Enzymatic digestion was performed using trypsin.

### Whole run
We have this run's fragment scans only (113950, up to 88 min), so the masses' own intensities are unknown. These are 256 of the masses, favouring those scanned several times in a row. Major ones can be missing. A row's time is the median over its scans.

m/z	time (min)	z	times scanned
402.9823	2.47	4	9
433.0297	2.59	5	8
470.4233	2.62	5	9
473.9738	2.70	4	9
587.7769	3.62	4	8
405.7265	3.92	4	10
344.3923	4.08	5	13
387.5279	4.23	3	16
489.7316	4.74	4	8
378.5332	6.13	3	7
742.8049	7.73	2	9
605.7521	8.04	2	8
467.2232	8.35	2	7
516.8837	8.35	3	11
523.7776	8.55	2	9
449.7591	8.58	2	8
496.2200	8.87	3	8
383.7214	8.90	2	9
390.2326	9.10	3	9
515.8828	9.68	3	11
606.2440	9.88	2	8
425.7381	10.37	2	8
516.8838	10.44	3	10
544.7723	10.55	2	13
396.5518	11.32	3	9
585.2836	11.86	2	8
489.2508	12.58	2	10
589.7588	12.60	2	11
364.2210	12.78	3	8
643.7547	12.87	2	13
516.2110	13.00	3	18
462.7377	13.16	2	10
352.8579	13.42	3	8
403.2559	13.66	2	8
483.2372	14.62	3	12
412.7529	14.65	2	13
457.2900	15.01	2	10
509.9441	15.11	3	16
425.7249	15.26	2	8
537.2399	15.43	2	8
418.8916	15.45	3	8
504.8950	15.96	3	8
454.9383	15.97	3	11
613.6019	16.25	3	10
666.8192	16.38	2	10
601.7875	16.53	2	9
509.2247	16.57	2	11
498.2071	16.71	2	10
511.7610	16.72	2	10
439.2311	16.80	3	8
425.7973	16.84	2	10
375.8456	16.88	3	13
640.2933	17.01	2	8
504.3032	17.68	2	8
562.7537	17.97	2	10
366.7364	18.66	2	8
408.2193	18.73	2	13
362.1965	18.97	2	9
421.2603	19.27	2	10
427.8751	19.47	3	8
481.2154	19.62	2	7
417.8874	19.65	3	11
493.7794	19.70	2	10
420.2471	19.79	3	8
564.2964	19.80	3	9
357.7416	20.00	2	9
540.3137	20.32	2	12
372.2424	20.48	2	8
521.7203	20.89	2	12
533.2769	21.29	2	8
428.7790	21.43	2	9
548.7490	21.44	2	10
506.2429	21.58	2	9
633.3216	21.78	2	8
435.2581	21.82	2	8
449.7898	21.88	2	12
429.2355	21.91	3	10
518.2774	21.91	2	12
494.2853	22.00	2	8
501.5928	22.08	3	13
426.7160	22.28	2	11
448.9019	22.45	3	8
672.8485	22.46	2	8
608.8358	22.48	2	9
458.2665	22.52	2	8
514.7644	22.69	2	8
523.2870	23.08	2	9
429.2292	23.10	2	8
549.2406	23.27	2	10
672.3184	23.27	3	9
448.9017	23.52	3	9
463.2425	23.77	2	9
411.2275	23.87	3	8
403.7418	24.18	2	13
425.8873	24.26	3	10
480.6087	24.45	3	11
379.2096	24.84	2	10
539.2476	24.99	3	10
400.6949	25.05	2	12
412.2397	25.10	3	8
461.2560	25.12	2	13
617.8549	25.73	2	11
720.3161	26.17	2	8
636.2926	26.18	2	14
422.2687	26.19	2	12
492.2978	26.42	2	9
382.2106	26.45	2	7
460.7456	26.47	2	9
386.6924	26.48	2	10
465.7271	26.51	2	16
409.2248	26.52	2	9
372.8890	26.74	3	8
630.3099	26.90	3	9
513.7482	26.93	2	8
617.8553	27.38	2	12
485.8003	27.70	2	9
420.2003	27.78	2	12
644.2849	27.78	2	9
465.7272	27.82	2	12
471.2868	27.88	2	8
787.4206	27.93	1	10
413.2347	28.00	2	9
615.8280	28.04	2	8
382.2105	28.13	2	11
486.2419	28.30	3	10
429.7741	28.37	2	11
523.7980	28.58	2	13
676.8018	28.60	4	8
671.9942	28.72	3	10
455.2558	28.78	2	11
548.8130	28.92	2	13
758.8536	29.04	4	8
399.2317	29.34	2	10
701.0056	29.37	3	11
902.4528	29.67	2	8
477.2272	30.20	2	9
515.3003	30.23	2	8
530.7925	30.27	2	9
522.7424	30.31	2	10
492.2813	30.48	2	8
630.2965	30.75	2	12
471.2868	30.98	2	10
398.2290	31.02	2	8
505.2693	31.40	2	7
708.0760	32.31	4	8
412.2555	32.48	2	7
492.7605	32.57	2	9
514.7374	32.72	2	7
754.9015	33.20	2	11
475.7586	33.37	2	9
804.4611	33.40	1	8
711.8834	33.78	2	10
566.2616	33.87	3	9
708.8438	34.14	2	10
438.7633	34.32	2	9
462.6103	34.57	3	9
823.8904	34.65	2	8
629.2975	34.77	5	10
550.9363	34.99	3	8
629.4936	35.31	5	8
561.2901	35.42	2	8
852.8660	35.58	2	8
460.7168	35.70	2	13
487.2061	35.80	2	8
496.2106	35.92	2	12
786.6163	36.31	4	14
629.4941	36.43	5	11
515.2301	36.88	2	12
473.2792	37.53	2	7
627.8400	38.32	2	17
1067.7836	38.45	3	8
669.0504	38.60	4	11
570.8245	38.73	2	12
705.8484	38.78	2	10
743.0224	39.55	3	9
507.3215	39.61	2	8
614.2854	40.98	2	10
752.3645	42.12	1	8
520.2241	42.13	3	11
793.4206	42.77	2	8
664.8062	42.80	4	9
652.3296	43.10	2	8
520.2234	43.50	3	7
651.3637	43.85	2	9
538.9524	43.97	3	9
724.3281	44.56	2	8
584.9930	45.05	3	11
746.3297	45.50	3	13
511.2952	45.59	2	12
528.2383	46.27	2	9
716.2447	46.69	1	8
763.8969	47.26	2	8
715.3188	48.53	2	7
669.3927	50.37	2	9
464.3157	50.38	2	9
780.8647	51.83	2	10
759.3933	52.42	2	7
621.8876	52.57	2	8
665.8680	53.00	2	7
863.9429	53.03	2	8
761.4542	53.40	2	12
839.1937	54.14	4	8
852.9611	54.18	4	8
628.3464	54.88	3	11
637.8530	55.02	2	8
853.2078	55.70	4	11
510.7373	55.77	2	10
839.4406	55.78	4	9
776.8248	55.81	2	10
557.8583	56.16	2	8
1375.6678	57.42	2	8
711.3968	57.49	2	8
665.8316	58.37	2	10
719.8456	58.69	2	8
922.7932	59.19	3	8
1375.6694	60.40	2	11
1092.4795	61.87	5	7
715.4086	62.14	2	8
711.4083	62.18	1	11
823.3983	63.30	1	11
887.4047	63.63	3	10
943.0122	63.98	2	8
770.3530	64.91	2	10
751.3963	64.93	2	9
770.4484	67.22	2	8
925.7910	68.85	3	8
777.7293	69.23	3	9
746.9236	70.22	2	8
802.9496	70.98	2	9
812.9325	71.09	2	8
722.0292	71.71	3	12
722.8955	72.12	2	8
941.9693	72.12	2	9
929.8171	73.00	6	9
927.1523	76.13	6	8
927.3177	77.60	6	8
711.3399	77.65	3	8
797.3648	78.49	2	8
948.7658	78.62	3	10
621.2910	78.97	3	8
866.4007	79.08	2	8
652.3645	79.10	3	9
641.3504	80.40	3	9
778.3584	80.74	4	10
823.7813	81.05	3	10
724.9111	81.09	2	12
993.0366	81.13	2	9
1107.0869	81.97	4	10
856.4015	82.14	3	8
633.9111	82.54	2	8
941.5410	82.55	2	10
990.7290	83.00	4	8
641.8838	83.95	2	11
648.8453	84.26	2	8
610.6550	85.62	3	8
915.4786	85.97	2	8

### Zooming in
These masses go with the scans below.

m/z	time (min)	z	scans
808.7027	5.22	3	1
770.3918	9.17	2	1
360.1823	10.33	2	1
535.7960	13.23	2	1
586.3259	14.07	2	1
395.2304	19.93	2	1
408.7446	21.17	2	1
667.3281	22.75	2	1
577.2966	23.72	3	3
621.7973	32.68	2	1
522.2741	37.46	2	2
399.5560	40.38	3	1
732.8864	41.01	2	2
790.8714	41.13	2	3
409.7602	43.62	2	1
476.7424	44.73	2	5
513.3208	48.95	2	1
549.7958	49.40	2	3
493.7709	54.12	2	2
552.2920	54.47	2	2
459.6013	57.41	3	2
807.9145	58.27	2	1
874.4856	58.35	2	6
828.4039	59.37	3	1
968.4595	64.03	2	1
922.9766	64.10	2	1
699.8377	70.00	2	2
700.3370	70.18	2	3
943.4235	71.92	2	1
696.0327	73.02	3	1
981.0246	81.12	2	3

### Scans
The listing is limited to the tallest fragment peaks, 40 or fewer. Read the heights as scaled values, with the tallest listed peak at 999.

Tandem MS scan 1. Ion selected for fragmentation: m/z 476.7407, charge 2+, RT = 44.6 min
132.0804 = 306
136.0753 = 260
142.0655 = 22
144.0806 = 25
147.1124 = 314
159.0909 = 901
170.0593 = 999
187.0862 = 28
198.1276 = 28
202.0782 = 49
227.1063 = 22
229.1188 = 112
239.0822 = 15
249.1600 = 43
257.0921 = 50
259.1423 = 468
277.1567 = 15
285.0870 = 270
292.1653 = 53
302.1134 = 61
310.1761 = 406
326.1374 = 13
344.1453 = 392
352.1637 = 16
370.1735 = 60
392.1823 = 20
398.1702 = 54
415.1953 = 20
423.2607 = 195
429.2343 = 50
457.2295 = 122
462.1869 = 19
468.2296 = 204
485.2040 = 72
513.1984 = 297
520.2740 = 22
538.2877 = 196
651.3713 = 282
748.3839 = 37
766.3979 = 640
Peak annotations:
147.11  y1 +K
310.18  y2 +Y
423.26  y3 +L
538.29  y4 +D
651.37  y5 +L
766.40  y6 +D
302.11  b2 +WD
415.20  b3 +L
292.17  y2-H2O
520.27  y4-H2O
748.38  y6-H2O
468.23  prec-NH3++
229.12  int(DL)
249.16  int(LY-CO)
277.16  int(LY)
344.15  int(DLD)
392.18  int(DLY)
457.23  int(DLDL)
136.08  imm Y
159.09  imm W
Proposed peptide: WDLDLYK (very strong)

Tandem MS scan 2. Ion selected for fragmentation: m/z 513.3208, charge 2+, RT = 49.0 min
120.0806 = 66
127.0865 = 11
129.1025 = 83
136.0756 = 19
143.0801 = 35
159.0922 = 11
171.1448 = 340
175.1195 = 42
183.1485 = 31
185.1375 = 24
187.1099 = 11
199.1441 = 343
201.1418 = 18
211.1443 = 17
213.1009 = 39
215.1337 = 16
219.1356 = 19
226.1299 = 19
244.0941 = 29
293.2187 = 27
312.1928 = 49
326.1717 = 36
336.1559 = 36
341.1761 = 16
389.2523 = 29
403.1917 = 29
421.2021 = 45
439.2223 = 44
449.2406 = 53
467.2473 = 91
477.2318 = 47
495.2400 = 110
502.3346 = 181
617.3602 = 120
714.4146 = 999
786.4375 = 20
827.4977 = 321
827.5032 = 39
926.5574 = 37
Peak annotations:
175.12  y1 +R
389.25  y3 +LT
502.33  y4 +I
617.36  y5 +D
714.41  y6 +P
827.50  y7 +L
926.56  y8 +V
199.14  b2 +VV
183.15  int(LP-CO)
211.14  int(LP)
326.17  int(LPD)
Proposed peptide: VVLPDILTR (very strong)

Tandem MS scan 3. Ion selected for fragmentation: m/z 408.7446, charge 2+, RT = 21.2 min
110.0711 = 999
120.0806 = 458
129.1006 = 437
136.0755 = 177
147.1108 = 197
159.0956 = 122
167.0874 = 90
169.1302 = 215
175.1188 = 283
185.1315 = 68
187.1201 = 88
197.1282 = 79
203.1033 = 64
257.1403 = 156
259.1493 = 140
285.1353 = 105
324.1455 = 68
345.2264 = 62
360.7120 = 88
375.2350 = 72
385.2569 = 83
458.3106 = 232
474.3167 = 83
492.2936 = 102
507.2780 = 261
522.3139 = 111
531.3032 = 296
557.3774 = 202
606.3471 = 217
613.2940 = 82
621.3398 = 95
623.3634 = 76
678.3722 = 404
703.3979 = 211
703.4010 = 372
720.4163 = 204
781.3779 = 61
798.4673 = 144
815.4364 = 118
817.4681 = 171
Peak annotations:
147.11  y1 +K
507.28  y5
606.35  y6 +V
703.40  y7 +P
129.10  y1-H2O
Proposed peptide: LPVTTSAK (strong)

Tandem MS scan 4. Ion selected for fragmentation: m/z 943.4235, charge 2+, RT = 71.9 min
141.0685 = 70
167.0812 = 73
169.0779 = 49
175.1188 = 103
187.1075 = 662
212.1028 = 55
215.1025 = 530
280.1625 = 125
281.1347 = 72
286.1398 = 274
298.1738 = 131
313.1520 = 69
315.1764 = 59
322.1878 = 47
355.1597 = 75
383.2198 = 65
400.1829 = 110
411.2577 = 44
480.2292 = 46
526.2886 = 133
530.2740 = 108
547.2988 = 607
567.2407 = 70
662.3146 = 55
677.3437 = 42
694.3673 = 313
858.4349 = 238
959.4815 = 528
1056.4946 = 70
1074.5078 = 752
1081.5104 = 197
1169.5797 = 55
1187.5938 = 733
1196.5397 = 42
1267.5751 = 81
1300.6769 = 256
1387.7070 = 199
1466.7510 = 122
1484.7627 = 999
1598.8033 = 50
Peak annotations:
175.12  y1 +R
322.19  y2 +F
1081.51  y8
1196.54  y9 +D
1267.58  y10 +A
Proposed peptide: GFEDAVADPAFWEEFR (strong)
Further peaks fit a co-eluting peptide: DVANPSLLDTYFPQFR [z=2] - b2 215.10, b3 286.14, b4 400.18, y4 547.30, y5 694.37

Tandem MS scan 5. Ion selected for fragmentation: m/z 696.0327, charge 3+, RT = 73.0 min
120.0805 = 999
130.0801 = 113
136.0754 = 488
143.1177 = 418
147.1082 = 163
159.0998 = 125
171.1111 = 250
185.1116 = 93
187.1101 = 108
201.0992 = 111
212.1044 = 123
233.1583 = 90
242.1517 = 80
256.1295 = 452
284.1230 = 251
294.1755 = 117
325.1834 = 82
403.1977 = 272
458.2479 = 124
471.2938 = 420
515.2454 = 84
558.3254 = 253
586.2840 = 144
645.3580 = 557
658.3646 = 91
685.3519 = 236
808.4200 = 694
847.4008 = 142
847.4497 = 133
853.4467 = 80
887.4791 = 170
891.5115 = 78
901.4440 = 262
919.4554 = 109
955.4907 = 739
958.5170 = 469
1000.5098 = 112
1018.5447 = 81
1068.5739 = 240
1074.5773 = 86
Peak annotations:
471.29  y4
558.33  y5 +S
645.36  y6 +S
808.42  y7 +Y
955.49  y8 +F
1068.57  y9 +L
171.11  b2 +AV
242.15  b3 +A
586.28  b6 +ESQ
685.35  b7 +V
919.46  b9 +FS
901.44  b9-H2O
1000.51  b10-H2O
143.12  a2
212.10  int(PN)
120.08  imm F
136.08  imm Y
Proposed peptide: AVAESQVFSVLFYSSPNLK (very strong)

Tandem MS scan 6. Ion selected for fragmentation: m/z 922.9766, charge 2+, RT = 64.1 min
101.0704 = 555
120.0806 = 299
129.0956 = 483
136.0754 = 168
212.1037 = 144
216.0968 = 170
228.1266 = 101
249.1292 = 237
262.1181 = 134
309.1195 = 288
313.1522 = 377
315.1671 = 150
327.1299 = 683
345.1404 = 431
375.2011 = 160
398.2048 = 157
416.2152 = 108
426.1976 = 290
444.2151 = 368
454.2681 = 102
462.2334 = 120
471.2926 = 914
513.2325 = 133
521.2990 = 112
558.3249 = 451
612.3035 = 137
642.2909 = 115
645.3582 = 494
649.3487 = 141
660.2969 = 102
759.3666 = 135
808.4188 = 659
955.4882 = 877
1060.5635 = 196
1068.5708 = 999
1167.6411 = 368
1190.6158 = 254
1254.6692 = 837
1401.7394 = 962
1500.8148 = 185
Compared with scan 5, this peptide measures about 241.14 Da lighter. Shared peaks include that scan's y4, y5, y6, y7, y8 and y9. Moved by the same mass: scan 5's b6 to 345.14 (b3 here).
Peak annotations:
471.29  y4
558.32  y5 +S
645.36  y6 +S
808.42  y7 +Y
955.49  y8 +F
1068.57  y9 +L
1167.64  y10 +V
1254.67  y11 +S
1401.74  y12 +F
1500.81  y13 +V
345.14  b3 +ESQ
454.27  y4-NH3
327.13  b3-H2O
426.20  b4-H2O
660.30  b6-H2O
759.37  b7-H2O
212.10  int(PN)
216.10  int(SQ)
315.17  int(SQV)
375.20  int(QVF)
462.23  int(SQVF)
101.07  imm Q
120.08  imm F
136.08  imm Y
Proposed peptide: ESQVFSVLFYSSPNLK (very strong)

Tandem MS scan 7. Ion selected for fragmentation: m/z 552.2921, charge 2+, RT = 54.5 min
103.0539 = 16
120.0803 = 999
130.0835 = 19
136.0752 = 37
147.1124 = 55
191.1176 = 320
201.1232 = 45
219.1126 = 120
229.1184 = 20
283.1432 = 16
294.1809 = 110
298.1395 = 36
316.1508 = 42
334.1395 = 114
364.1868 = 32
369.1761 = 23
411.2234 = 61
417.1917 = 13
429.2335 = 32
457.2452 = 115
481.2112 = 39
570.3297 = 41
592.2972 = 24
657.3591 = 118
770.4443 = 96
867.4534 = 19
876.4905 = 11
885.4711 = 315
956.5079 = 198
Peak annotations:
147.11  y1 +K
294.18  y2 +F
457.25  y3 +Y
570.33  y4 +L
657.36  y5 +S
770.44  y6 +L
885.47  y7 +D
956.51  y8 +A
219.11  b2 +FA
334.14  b3 +D
867.45  y7-H2O
191.12  a2
201.12  int(LS)
229.12  int(DL)
298.14  int(DLS-H2O)
316.15  int(DLS)
364.19  int(SLY)
429.23  int(DLSL)
120.08  imm F
136.08  imm Y
Proposed peptide: FADLSLYFK (very strong)

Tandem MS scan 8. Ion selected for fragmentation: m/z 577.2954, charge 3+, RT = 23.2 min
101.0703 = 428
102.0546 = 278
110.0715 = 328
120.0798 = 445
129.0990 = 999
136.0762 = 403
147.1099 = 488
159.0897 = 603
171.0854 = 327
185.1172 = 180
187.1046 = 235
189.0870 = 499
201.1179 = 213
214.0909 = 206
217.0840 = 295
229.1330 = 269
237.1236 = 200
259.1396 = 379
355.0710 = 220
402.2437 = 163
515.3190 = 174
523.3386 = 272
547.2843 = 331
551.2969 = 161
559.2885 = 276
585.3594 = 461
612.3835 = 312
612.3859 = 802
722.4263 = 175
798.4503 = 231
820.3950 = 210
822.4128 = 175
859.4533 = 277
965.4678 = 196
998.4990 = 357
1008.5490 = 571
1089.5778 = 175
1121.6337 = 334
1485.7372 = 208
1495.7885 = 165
Peak annotations:
147.11  y1 +K
585.36  y5
722.43  y6 +H
1008.55  y9 +NTA
1121.63  y10 +I
217.08  b2 +SE
1495.79  y13-H2O
189.09  a2
101.07  imm Q
102.05  imm E
110.07  imm H
136.08  imm Y
Proposed peptide: SEQTYINTAHPDLLK (strong)

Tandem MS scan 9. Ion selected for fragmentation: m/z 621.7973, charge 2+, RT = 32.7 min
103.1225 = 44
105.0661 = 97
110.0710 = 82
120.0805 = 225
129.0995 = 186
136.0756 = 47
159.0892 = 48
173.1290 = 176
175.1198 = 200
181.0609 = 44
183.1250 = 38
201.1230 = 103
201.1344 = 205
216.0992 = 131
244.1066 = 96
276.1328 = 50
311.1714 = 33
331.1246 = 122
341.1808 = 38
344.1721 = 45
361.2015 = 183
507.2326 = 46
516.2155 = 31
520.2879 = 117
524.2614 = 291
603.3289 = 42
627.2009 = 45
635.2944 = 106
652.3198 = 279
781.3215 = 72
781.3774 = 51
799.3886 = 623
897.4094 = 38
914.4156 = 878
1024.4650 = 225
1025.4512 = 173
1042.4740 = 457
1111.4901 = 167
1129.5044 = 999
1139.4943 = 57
Peak annotations:
175.12  y1 +R
361.20  y2 +W
524.26  y3 +Y
652.32  y4 +Q
799.39  y5 +F
914.42  y6 +D
1042.47  y7 +Q
1129.50  y8 +S
201.12  b2 +IS
344.17  y2-NH3
507.23  y3-NH3
635.29  y4-NH3
1024.47  y7-H2O
1025.45  y7-NH3
1111.49  y8-H2O
311.17  b3-H2O
173.13  a2
216.10  int(SQ)
276.13  int(FQ)
331.12  int(SQD)
120.08  imm F
136.08  imm Y
159.09  imm W
Proposed peptide: ISQDFQYWR (very strong)

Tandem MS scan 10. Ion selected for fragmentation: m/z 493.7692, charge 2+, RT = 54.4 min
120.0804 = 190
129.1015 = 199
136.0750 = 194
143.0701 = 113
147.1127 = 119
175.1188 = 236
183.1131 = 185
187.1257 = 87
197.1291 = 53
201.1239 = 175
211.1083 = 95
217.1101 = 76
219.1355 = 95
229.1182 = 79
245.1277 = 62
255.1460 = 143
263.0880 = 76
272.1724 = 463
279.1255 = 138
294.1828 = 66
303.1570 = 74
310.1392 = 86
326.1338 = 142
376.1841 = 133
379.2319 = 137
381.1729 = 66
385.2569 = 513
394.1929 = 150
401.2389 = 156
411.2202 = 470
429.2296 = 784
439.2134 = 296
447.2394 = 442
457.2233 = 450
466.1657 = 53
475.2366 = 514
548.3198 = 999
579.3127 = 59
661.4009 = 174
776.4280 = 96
Peak annotations:
175.12  y1 +R
272.17  y2 +P
385.26  y3 +L
548.32  y4 +Y
661.40  y5 +L
776.43  y6 +D
211.11  b2 +[Gln->pyro-Glu]-QV
326.13  b3 +D
439.21  b4 +L
255.15  y2-NH3
183.11  a2
411.22  a4
201.12  int(DL-CO)
229.12  int(DL)
136.08  imm Y
Proposed peptide: [Gln->pyro-Glu]-QVDLYLPR (very strong)

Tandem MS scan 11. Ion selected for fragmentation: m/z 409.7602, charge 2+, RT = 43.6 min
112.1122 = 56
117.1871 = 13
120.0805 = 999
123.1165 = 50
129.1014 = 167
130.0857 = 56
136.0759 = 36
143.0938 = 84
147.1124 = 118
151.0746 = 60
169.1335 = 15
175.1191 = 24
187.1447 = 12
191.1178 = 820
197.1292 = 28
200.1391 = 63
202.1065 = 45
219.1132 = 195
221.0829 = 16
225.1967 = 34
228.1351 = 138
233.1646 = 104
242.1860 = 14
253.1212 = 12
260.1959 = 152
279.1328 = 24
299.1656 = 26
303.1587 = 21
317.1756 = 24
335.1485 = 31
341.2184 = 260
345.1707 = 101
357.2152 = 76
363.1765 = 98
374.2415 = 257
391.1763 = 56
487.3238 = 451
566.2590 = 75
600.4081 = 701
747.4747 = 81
Peak annotations:
147.11  y1 +K
260.20  y2 +L
374.24  y3 +N
487.32  y4 +L
600.41  y5 +I
747.47  y6 +F
219.11  b2 +AF
129.10  y1-H2O
130.09  y1-NH3
242.19  y2-H2O
357.22  y3-NH3
191.12  a2
200.14  int(LN-CO)
228.14  int(LN)
341.22  int(ILN)
120.08  imm F
Proposed peptide: AFILNLK (strong)

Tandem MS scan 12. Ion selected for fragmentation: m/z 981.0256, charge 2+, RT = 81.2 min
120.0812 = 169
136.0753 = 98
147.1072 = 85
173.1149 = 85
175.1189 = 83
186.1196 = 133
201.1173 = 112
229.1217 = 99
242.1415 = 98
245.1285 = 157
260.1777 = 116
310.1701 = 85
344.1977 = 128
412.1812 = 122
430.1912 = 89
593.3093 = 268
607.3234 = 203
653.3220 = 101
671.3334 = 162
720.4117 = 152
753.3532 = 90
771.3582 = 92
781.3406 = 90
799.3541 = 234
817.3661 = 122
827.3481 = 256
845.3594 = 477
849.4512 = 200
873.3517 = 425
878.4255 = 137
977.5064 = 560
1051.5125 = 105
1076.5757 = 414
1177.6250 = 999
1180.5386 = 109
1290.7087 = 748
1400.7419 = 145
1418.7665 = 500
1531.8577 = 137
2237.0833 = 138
Peak annotations:
175.12  y1 +R
607.32  y5
720.41  y6 +I
849.45  y7 +E
977.51  y8 +Q
1076.58  y9 +V
1177.63  y10 +T
1290.71  y11 +L
1418.77  y12 +Q
1531.86  y13 +L
430.19  b5
671.33  b7 +LQ
412.18  b5-H2O
653.32  b7-H2O
Proposed peptide: IGDGSLQLTVQEISTMIR (very strong)

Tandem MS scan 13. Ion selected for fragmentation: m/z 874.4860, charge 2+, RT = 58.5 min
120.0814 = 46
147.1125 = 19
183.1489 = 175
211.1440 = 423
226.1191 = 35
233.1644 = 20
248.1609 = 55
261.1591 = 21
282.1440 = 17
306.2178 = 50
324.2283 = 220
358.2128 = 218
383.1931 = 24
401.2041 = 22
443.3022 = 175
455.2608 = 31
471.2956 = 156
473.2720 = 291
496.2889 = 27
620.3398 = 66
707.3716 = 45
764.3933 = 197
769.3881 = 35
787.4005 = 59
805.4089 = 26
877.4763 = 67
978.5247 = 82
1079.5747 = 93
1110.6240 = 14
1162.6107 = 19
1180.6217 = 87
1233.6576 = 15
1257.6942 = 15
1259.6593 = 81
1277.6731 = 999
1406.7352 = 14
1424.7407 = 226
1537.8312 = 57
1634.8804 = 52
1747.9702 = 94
Peak annotations:
147.11  y1 +K
248.16  y2 +T
473.27  y4 +PQ
620.34  y5 +F
707.37  y6 +S
764.39  y7 +G
877.48  y8 +I
978.52  y9 +T
1079.57  y10 +T
1180.62  y11 +T
1277.67  y12 +P
1424.74  y13 +F
1537.83  y14 +L
1634.88  y15 +P
211.14  b2 +LP
324.23  b3 +L
471.30  b4 +F
455.26  y4-H2O
1162.61  y11-H2O
1259.66  y12-H2O
1406.74  y13-H2O
306.22  b3-H2O
1110.62  b11-H2O
1257.69  b12-H2O
183.15  a2
443.30  a4
1747.97  prec
226.12  int(PQ)
233.16  int(LF-CO)
261.16  int(LF)
358.21  int(PLF)
401.20  int(PTTT)
120.08  imm F
Proposed peptide: LPLFPTTTIGSFPQTK (very strong)

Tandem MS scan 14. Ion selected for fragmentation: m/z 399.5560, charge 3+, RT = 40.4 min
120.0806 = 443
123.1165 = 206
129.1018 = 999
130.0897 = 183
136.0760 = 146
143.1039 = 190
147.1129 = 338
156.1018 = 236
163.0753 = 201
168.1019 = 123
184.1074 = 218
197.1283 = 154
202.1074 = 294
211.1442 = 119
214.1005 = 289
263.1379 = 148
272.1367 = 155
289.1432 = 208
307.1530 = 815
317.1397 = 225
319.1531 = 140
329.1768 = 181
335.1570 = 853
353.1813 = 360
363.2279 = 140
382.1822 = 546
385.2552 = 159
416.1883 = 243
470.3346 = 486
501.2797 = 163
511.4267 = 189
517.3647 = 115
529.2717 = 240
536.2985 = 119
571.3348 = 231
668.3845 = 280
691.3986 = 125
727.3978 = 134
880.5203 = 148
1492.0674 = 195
Peak annotations:
147.11  y1 +K
197.13  y3++ +FV
668.38  y5 +QF
880.52  y7 +VL
416.19  b4
529.27  b5 +L
129.10  y1-H2O
501.28  a5
120.08  imm F
Proposed peptide: QMGVLQFFVK (very weak)

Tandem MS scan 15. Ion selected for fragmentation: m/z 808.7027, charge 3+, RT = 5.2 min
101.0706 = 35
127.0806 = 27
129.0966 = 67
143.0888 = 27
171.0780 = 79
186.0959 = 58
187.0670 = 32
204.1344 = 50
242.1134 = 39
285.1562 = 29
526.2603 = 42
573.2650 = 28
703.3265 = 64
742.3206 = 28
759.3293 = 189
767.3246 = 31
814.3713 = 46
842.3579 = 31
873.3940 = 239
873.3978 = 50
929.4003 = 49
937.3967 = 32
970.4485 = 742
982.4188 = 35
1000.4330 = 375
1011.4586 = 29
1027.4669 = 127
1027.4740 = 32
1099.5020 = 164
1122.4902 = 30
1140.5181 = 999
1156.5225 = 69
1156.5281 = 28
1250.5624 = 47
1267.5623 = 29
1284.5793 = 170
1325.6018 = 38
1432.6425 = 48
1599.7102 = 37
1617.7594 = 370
Peak annotations:
204.13  y2 +GK
703.33  y7
873.39  y9 +P[Oxidation]G
970.45  y10 +P
1027.47  y11 +G
1140.52  y12 +P[Oxidation]
1325.60  y14 +GQ
573.27  b6
759.33  b8 +GE
929.40  b10 +P[Oxidation]G
1000.43  b11 +A
1099.50  b12 +V
1156.52  b13 +G
1284.58  b14 +Q
1250.56  y13-H2O
982.42  b11-H2O
1267.56  b14-NH3
171.08  int(P[Oxidation]G)
242.11  int(QP[Oxidation])
285.16  int(VGQ)
526.26  int(P[Oxidation]GAVGQ)
101.07  imm Q
Proposed peptide: GESGNKGEP[Oxidation]GAVGQP[Oxidation]GPP[Oxidation]GPSGEEGK (weak)

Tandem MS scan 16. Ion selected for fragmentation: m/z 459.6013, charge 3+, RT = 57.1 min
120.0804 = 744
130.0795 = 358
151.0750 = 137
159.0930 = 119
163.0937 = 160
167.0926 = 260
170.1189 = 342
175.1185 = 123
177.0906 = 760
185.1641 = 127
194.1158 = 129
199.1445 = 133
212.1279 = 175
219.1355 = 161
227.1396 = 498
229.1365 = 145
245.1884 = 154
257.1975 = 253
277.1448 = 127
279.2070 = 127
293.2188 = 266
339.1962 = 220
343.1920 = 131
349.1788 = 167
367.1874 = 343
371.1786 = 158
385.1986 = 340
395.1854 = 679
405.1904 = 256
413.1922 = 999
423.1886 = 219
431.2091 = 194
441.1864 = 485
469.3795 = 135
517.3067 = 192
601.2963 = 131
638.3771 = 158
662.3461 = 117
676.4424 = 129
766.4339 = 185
Peak annotations: none
Proposed peptide: no confident match

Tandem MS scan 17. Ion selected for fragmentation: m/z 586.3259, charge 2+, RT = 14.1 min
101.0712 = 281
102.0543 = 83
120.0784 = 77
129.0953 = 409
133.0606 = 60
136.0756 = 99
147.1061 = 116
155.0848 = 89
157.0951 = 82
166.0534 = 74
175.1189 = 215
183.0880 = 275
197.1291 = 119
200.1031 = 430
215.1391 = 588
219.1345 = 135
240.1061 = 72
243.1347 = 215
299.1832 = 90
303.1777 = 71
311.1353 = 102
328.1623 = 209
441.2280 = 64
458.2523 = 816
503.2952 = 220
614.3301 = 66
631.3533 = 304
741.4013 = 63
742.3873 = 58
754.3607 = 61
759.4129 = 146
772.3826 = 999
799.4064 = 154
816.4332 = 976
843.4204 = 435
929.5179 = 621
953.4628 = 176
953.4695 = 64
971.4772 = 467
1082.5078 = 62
Peak annotations:
175.12  y1 +R
303.18  y2 +Q
503.30  y4 +SL
631.35  y5 +Q
759.41  y6 +Q
816.43  y7 +G
929.52  y8 +L
243.13  b2 +EI
614.33  y5-NH3
741.40  y6-H2O
742.39  y6-NH3
799.41  y7-NH3
102.05  a1
215.14  a2
101.07  imm Q
Proposed peptide: EILGQQSLQR (very strong)

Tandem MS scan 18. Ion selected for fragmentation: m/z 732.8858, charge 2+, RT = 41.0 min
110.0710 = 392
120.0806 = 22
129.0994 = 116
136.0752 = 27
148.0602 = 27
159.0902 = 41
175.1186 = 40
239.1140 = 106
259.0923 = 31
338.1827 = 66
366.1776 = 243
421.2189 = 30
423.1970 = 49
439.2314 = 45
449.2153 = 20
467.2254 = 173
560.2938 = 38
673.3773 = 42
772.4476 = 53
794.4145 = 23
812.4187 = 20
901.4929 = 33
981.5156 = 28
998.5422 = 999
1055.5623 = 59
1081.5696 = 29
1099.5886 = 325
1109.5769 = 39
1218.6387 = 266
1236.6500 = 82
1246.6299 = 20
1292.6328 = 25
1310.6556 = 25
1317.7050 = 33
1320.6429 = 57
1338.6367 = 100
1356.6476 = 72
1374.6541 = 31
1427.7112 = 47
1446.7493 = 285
Peak annotations:
175.12  y1 +R
560.29  y4 +WAQ
673.38  y5 +L
772.45  y6 +V
901.49  y7 +E
998.54  y8 +P
1099.59  y9 +T
1236.65  y10 +H
366.18  b3 +[Acetyl]-SVH
467.23  b4 +T
981.52  y8-NH3
1081.57  y9-H2O
1218.64  y10-H2O
1317.71  y11-H2O
449.22  b4-H2O
338.18  a3
439.23  a4
239.11  int(HT)
110.07  imm H
159.09  imm W
Proposed peptide: [Acetyl]-SVHTPEVLWAQR (very strong)

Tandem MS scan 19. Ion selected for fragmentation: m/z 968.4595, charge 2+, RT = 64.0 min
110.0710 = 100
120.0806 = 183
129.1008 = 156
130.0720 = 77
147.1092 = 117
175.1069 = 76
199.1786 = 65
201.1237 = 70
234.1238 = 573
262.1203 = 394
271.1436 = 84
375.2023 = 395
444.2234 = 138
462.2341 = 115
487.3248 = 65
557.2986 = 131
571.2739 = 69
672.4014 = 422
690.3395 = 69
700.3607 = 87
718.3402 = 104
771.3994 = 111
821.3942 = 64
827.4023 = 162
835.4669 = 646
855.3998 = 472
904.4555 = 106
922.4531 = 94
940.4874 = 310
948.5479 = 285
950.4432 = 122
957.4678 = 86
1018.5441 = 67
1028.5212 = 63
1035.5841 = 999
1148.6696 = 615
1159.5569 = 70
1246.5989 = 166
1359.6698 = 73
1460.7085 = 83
Peak annotations:
147.11  y1 +K
700.36  y6
771.40  y7 +A
957.47  y8 +W
1028.52  y9 +A
1159.56  y10 +M
1246.60  y11 +S
1359.67  y12 +L
1460.71  y13 +T
129.10  y1-H2O
571.27  y10-H2O++
120.08  imm F
Proposed peptide: DGSGSATLSMAWAGYSFVK picked at isotope +1 (strong)

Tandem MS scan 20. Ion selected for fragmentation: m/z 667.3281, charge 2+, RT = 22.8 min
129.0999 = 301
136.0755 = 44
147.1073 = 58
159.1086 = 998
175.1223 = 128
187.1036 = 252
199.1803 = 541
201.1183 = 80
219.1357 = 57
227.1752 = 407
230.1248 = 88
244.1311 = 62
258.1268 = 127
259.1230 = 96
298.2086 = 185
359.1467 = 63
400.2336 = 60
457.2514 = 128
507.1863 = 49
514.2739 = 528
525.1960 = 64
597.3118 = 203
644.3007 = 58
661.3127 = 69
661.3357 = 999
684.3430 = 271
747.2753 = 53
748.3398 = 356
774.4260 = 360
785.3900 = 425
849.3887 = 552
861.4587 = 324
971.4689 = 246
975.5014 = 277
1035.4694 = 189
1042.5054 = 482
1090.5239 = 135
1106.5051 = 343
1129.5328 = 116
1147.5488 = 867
Peak annotations:
400.23  y3 +PQR
457.25  y4 +G
514.27  y5 +G
661.34  y6 +F
774.43  y7 +L
861.46  y8 +S
975.50  y9 +N
1090.52  y10 +D
1147.55  y11 +G
244.13  b3 +SVG
1129.53  y11-H2O
Proposed peptide: SVGDNSLFGGPQR (very strong)
Further peaks fit a co-eluting peptide: LIAWTSPQNM[Oxidation]R [z=2] - b2 227.18, y5 661.31, y6 748.34, y7 849.39, y8 1035.47, y9 1106.51

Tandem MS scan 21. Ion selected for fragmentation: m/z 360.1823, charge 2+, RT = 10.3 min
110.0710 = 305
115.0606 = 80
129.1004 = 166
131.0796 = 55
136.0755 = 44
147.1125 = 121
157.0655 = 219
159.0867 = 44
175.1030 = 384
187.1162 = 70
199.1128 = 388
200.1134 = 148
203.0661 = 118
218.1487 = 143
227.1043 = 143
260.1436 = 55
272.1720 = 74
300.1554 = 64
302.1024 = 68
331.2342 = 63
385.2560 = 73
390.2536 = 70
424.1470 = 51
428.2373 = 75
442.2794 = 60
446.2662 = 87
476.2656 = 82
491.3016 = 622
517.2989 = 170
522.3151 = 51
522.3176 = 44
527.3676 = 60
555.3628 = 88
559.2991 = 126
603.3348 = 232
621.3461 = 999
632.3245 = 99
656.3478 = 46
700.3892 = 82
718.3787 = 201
Peak annotations:
147.11  y1 +K
218.15  y2 +A
331.23  y3 +I
446.27  y4 +D
517.30  y5 +A
632.32  y6 +D
203.07  b2 +SD
129.10  y1-H2O
Proposed peptide: SDADIAK (strong)

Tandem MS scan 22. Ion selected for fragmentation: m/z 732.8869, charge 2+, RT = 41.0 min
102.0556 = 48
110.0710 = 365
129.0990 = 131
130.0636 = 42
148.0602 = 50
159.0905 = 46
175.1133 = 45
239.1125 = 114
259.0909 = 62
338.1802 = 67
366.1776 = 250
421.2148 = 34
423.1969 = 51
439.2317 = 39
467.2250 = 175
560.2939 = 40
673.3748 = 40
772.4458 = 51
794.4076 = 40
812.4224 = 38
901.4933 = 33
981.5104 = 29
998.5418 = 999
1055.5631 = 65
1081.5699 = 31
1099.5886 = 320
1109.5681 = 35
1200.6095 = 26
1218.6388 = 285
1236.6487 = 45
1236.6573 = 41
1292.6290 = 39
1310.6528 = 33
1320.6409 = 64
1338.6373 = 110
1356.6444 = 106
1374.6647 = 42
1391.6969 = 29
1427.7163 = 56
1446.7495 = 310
Same precursor as scan 18 and at about the same time. Shared peaks include that scan's b4, y4, y5, y6, y7, y8, y9 and y10.
Peak annotations:
560.29  y4
673.37  y5 +L
772.45  y6 +V
901.49  y7 +E
998.54  y8 +P
1099.59  y9 +T
1236.65  y10 +H
366.18  b3 +[Acetyl]-SVH
467.23  b4 +T
981.51  y8-NH3
1081.57  y9-H2O
1218.64  y10-H2O
102.06  a1
338.18  a3
439.23  a4
239.11  int(HT)
110.07  imm H
159.09  imm W
Proposed peptide: [Acetyl]-SVHTPEVLWAQR (very strong)

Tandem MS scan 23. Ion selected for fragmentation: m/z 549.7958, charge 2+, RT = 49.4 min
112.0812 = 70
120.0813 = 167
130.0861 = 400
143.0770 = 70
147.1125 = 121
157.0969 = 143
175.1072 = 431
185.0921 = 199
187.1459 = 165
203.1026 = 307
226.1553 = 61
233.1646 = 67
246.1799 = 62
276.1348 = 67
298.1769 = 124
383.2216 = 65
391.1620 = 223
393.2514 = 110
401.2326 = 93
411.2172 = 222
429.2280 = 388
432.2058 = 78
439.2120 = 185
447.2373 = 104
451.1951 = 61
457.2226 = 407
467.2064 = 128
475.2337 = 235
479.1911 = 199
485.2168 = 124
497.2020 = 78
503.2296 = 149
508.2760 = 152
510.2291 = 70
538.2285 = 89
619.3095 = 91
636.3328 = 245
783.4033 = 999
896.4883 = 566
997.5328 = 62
Peak annotations:
147.11  y1 +K
246.18  y2 +V
393.25  y3 +F
508.28  y4 +D
636.33  y5 +Q
783.40  y6 +F
896.49  y7 +I
997.53  y8 +T
203.10  b2 +TT
130.09  y1-NH3
619.31  y5-NH3
185.09  b2-H2O
298.18  b3-H2O
175.11  a2
276.13  int(FQ)
391.16  int(FQD)
538.23  int(FQDF)
120.08  imm F
Proposed peptide: TTIFQDFVK (very strong)

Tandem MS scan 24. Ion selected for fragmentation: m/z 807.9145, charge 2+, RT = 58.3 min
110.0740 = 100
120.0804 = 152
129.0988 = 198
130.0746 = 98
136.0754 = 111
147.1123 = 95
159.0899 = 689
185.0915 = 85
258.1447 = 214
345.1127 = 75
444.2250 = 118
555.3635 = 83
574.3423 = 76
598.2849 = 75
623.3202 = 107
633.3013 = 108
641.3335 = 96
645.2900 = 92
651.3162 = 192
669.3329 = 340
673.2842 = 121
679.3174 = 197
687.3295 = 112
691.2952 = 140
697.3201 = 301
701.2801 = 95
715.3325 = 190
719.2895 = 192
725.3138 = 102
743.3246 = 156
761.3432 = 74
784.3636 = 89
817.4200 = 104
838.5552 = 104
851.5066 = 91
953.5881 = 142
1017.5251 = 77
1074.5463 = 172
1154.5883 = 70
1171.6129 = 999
Peak annotations:
147.11  y1 +K
574.34  y4 +WLQ
817.42  y6 +NE
1017.53  y8 +SI
1074.55  y9 +G
1171.61  y10 +P
258.14  b3 +TGV
444.23  b4 +W
1154.59  y10-NH3
598.28  int(PGSINE)
159.09  imm W
Proposed peptide: TGVWPGSINEWLQK (very strong)

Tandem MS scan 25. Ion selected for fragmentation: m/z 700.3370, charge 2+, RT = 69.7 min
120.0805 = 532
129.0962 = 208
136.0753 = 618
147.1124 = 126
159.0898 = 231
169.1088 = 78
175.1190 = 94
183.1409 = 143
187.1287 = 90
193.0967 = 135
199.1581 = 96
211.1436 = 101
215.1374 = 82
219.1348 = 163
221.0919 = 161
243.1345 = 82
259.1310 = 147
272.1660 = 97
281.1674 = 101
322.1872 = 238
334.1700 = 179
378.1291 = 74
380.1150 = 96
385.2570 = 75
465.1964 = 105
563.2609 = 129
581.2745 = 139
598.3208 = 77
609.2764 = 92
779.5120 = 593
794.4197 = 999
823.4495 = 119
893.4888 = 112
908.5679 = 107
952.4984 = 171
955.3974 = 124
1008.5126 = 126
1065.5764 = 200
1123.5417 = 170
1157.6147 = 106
Peak annotations:
175.12  y1 +R
322.19  y2 +F
794.42  y6
893.49  y7 +V
1008.51  y8 +D
1123.54  y9 +D
378.13  int(FDD)
120.08  imm F
Proposed peptide: AGFDDVPLFDFR picked at isotope +1 (very strong)

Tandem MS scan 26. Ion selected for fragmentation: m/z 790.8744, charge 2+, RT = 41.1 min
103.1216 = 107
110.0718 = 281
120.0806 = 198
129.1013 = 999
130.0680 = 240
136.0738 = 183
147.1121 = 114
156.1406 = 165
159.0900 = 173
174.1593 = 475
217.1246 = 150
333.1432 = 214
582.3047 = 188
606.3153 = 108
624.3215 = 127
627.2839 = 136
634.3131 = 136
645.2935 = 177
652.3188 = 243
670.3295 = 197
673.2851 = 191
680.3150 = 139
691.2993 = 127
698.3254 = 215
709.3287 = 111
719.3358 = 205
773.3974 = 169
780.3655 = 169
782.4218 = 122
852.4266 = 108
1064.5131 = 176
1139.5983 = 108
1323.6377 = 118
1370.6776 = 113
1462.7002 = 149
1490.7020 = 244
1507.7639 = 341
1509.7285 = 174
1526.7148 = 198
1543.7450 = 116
Peak annotations:
147.11  y1 +K
709.33  y7
780.37  y8 +A
129.10  y1-H2O
691.30  y7-H2O
Proposed peptide: MISPEEIAGMSESAK picked at isotope +1 (weak)

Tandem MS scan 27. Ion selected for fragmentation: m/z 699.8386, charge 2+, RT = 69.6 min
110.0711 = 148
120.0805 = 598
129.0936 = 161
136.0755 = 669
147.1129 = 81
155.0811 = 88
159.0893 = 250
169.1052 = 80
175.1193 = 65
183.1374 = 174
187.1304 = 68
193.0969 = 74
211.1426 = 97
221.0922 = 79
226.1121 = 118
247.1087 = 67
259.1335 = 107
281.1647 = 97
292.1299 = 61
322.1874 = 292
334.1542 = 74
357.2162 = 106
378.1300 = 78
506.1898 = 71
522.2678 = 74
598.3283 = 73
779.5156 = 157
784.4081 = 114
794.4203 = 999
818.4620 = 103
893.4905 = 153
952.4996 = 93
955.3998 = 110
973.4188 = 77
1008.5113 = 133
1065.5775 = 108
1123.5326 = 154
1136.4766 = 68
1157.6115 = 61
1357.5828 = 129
Peak annotations:
175.12  y1 +R
322.19  y2 +F
794.42  y6
893.49  y7 +V
1008.51  y8 +D
1123.53  y9 +D
506.19  b5
378.13  int(FDD)
120.08  imm F
Proposed peptide: AGFDDVPLFDFR (very strong)

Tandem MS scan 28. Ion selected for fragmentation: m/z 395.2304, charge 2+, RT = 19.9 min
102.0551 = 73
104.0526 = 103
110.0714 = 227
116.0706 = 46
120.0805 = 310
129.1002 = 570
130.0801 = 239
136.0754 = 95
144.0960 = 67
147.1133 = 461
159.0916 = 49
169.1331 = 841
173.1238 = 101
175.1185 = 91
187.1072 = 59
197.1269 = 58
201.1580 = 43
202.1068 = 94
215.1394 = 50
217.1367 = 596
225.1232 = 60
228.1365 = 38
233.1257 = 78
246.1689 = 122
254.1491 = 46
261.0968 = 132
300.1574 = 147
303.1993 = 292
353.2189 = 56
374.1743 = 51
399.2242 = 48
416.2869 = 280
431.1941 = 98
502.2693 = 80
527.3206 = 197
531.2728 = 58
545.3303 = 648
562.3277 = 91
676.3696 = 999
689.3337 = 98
Peak annotations:
147.11  y1 +K
303.20  y3 +GV
416.29  y4 +L
545.33  y5 +E
676.37  y6 +M
374.17  b3 +LME
527.32  y5-H2O
217.14  a2
300.16  int(ELG)
399.22  int(ELGV)
431.19  int(MELG)
102.06  imm E
104.05  imm M
Proposed peptide: LMELGVK (strong)

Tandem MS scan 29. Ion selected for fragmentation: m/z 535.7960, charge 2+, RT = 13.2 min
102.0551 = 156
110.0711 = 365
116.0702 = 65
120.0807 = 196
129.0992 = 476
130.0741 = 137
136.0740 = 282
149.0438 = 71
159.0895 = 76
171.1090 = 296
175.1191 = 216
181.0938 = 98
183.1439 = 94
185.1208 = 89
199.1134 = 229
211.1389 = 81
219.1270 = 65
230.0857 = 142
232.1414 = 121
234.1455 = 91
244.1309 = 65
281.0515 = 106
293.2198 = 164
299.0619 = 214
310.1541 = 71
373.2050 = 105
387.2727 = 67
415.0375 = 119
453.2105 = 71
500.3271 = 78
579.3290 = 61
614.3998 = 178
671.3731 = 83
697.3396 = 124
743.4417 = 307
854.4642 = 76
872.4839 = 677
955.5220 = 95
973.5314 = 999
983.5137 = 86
Peak annotations:
175.12  y1 +R
387.27  y3 +VI
614.40  y5 +NI
743.44  y6 +E
872.48  y7 +E
973.53  y8 +T
955.52  y8-H2O
102.06  imm E
Proposed peptide: PTEENIVIR (very strong)

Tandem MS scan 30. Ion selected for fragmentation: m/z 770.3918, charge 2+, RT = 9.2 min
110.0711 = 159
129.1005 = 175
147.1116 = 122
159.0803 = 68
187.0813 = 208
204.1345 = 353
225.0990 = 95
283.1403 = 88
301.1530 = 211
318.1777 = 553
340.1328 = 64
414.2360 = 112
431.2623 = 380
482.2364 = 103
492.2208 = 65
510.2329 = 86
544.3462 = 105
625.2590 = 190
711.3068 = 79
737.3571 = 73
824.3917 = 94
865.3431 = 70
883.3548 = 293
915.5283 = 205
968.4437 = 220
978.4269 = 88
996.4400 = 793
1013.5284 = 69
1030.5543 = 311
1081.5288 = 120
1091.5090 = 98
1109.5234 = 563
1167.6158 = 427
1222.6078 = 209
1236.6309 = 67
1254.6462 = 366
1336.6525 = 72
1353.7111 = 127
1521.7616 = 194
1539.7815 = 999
Peak annotations:
147.11  y1 +K
204.13  y2 +G
318.18  y3 +N
431.26  y4 +I
544.35  y5 +I
915.53  y9
1030.55  y10 +D
1167.62  y11 +H
1254.65  y12 +S
1353.71  y13 +V
510.23  b5
625.26  b6 +D
883.35  b9 +GSN
996.44  b10 +L
1109.52  b11 +I
1222.61  b12 +I
1336.65  b13 +N
301.15  y3-NH3
414.24  y4-NH3
1013.53  y10-NH3
1236.63  y12-H2O
492.22  b5-H2O
865.34  b9-H2O
978.43  b10-H2O
1091.51  b11-H2O
482.24  a5
968.44  a10
1081.53  a11
1539.78  prec
225.10  int(SH)
110.07  imm H
Proposed peptide: GEVSHDGSNLIINGK (very strong)

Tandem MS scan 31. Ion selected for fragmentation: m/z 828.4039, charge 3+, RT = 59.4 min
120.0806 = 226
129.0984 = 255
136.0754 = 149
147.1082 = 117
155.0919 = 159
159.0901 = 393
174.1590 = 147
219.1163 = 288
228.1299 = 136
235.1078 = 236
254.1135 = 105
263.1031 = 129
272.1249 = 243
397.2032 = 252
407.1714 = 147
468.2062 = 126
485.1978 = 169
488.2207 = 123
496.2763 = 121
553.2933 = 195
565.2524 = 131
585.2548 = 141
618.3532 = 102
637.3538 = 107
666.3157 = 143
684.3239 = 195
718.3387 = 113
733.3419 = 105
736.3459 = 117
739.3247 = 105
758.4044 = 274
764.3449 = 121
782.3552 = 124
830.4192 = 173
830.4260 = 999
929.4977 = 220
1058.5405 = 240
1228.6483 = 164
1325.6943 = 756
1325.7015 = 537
Peak annotations:
618.35  y5
830.43  y7 +PD
929.50  y8 +V
1058.54  y9 +E
1228.65  y11 +GL
1325.69  y12 +P
565.25  b5
272.12  b3-H2O
733.34  b6-H2O
407.17  int(WYG)
496.28  int(PGLEV)
585.25  int(PDEDK)
684.32  int(PDEDKV)
120.08  imm F
136.08  imm Y
159.09  imm W
Proposed peptide: STTFQWYGWPGLEVPDEDKVK picked at isotope +1 (strong)

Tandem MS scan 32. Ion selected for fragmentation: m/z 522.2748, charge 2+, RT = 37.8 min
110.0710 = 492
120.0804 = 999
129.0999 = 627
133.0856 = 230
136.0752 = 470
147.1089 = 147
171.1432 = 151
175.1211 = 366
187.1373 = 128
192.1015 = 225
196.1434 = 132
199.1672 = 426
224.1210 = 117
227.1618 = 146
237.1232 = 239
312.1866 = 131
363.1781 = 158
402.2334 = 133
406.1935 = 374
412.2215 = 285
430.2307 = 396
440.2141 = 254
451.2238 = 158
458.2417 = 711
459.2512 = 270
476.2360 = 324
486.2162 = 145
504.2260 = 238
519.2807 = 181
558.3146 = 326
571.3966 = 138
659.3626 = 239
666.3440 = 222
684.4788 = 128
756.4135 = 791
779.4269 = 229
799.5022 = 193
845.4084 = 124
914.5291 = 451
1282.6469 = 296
Peak annotations:
406.19  y4
519.28  y5 +I
666.34  y6 +F
779.43  y7 +L
237.12  a2
120.08  imm F
136.08  imm Y
Proposed peptide: YTLFIN[Deamidated]GSK (moderate)

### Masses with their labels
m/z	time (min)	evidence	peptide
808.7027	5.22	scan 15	GESGNKGEP[Oxidation]GAVGQP[Oxidation]GPP[Oxidation]GPSGEEGK (only a guess)
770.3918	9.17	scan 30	GEVSHDGSNLIINGK
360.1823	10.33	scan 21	SDADIAK
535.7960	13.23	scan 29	PTEENIVIR
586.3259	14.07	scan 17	EILGQQSLQR
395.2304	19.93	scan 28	LMELGVK
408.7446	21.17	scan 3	LPVTTSAK
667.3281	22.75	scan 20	SVGDNSLFGGPQR
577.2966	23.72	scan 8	SEQTYINTAHPDLLK
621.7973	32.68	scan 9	ISQDFQYWR
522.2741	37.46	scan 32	YTLFIN[Deamidated]GSK (uncertain)
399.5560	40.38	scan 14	QMGVLQFFVK (only a guess)
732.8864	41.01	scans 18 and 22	[Acetyl]-SVHTPEVLWAQR
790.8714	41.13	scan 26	MISPEEIAGMSESAK picked at isotope +1 (uncertain)
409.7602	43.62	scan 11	AFILNLK
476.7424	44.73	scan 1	WDLDLYK
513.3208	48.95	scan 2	VVLPDILTR
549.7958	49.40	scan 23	TTIFQDFVK
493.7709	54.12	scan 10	[Gln->pyro-Glu]-QVDLYLPR
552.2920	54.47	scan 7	FADLSLYFK
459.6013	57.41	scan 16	no label
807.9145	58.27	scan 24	TGVWPGSINEWLQK
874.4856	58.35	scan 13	LPLFPTTTIGSFPQTK
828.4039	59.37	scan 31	STTFQWYGWPGLEVPDEDKVK picked at isotope +1
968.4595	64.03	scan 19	DGSGSATLSMAWAGYSFVK picked at isotope +1
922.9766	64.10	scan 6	ESQVFSVLFYSSPNLK
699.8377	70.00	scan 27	AGFDDVPLFDFR
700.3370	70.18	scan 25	AGFDDVPLFDFR picked at isotope +1
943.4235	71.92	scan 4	GFEDAVADPAFWEEFR
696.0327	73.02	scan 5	AVAESQVFSVLFYSSPNLK
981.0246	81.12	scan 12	IGDGSLQLTVQEISTMIR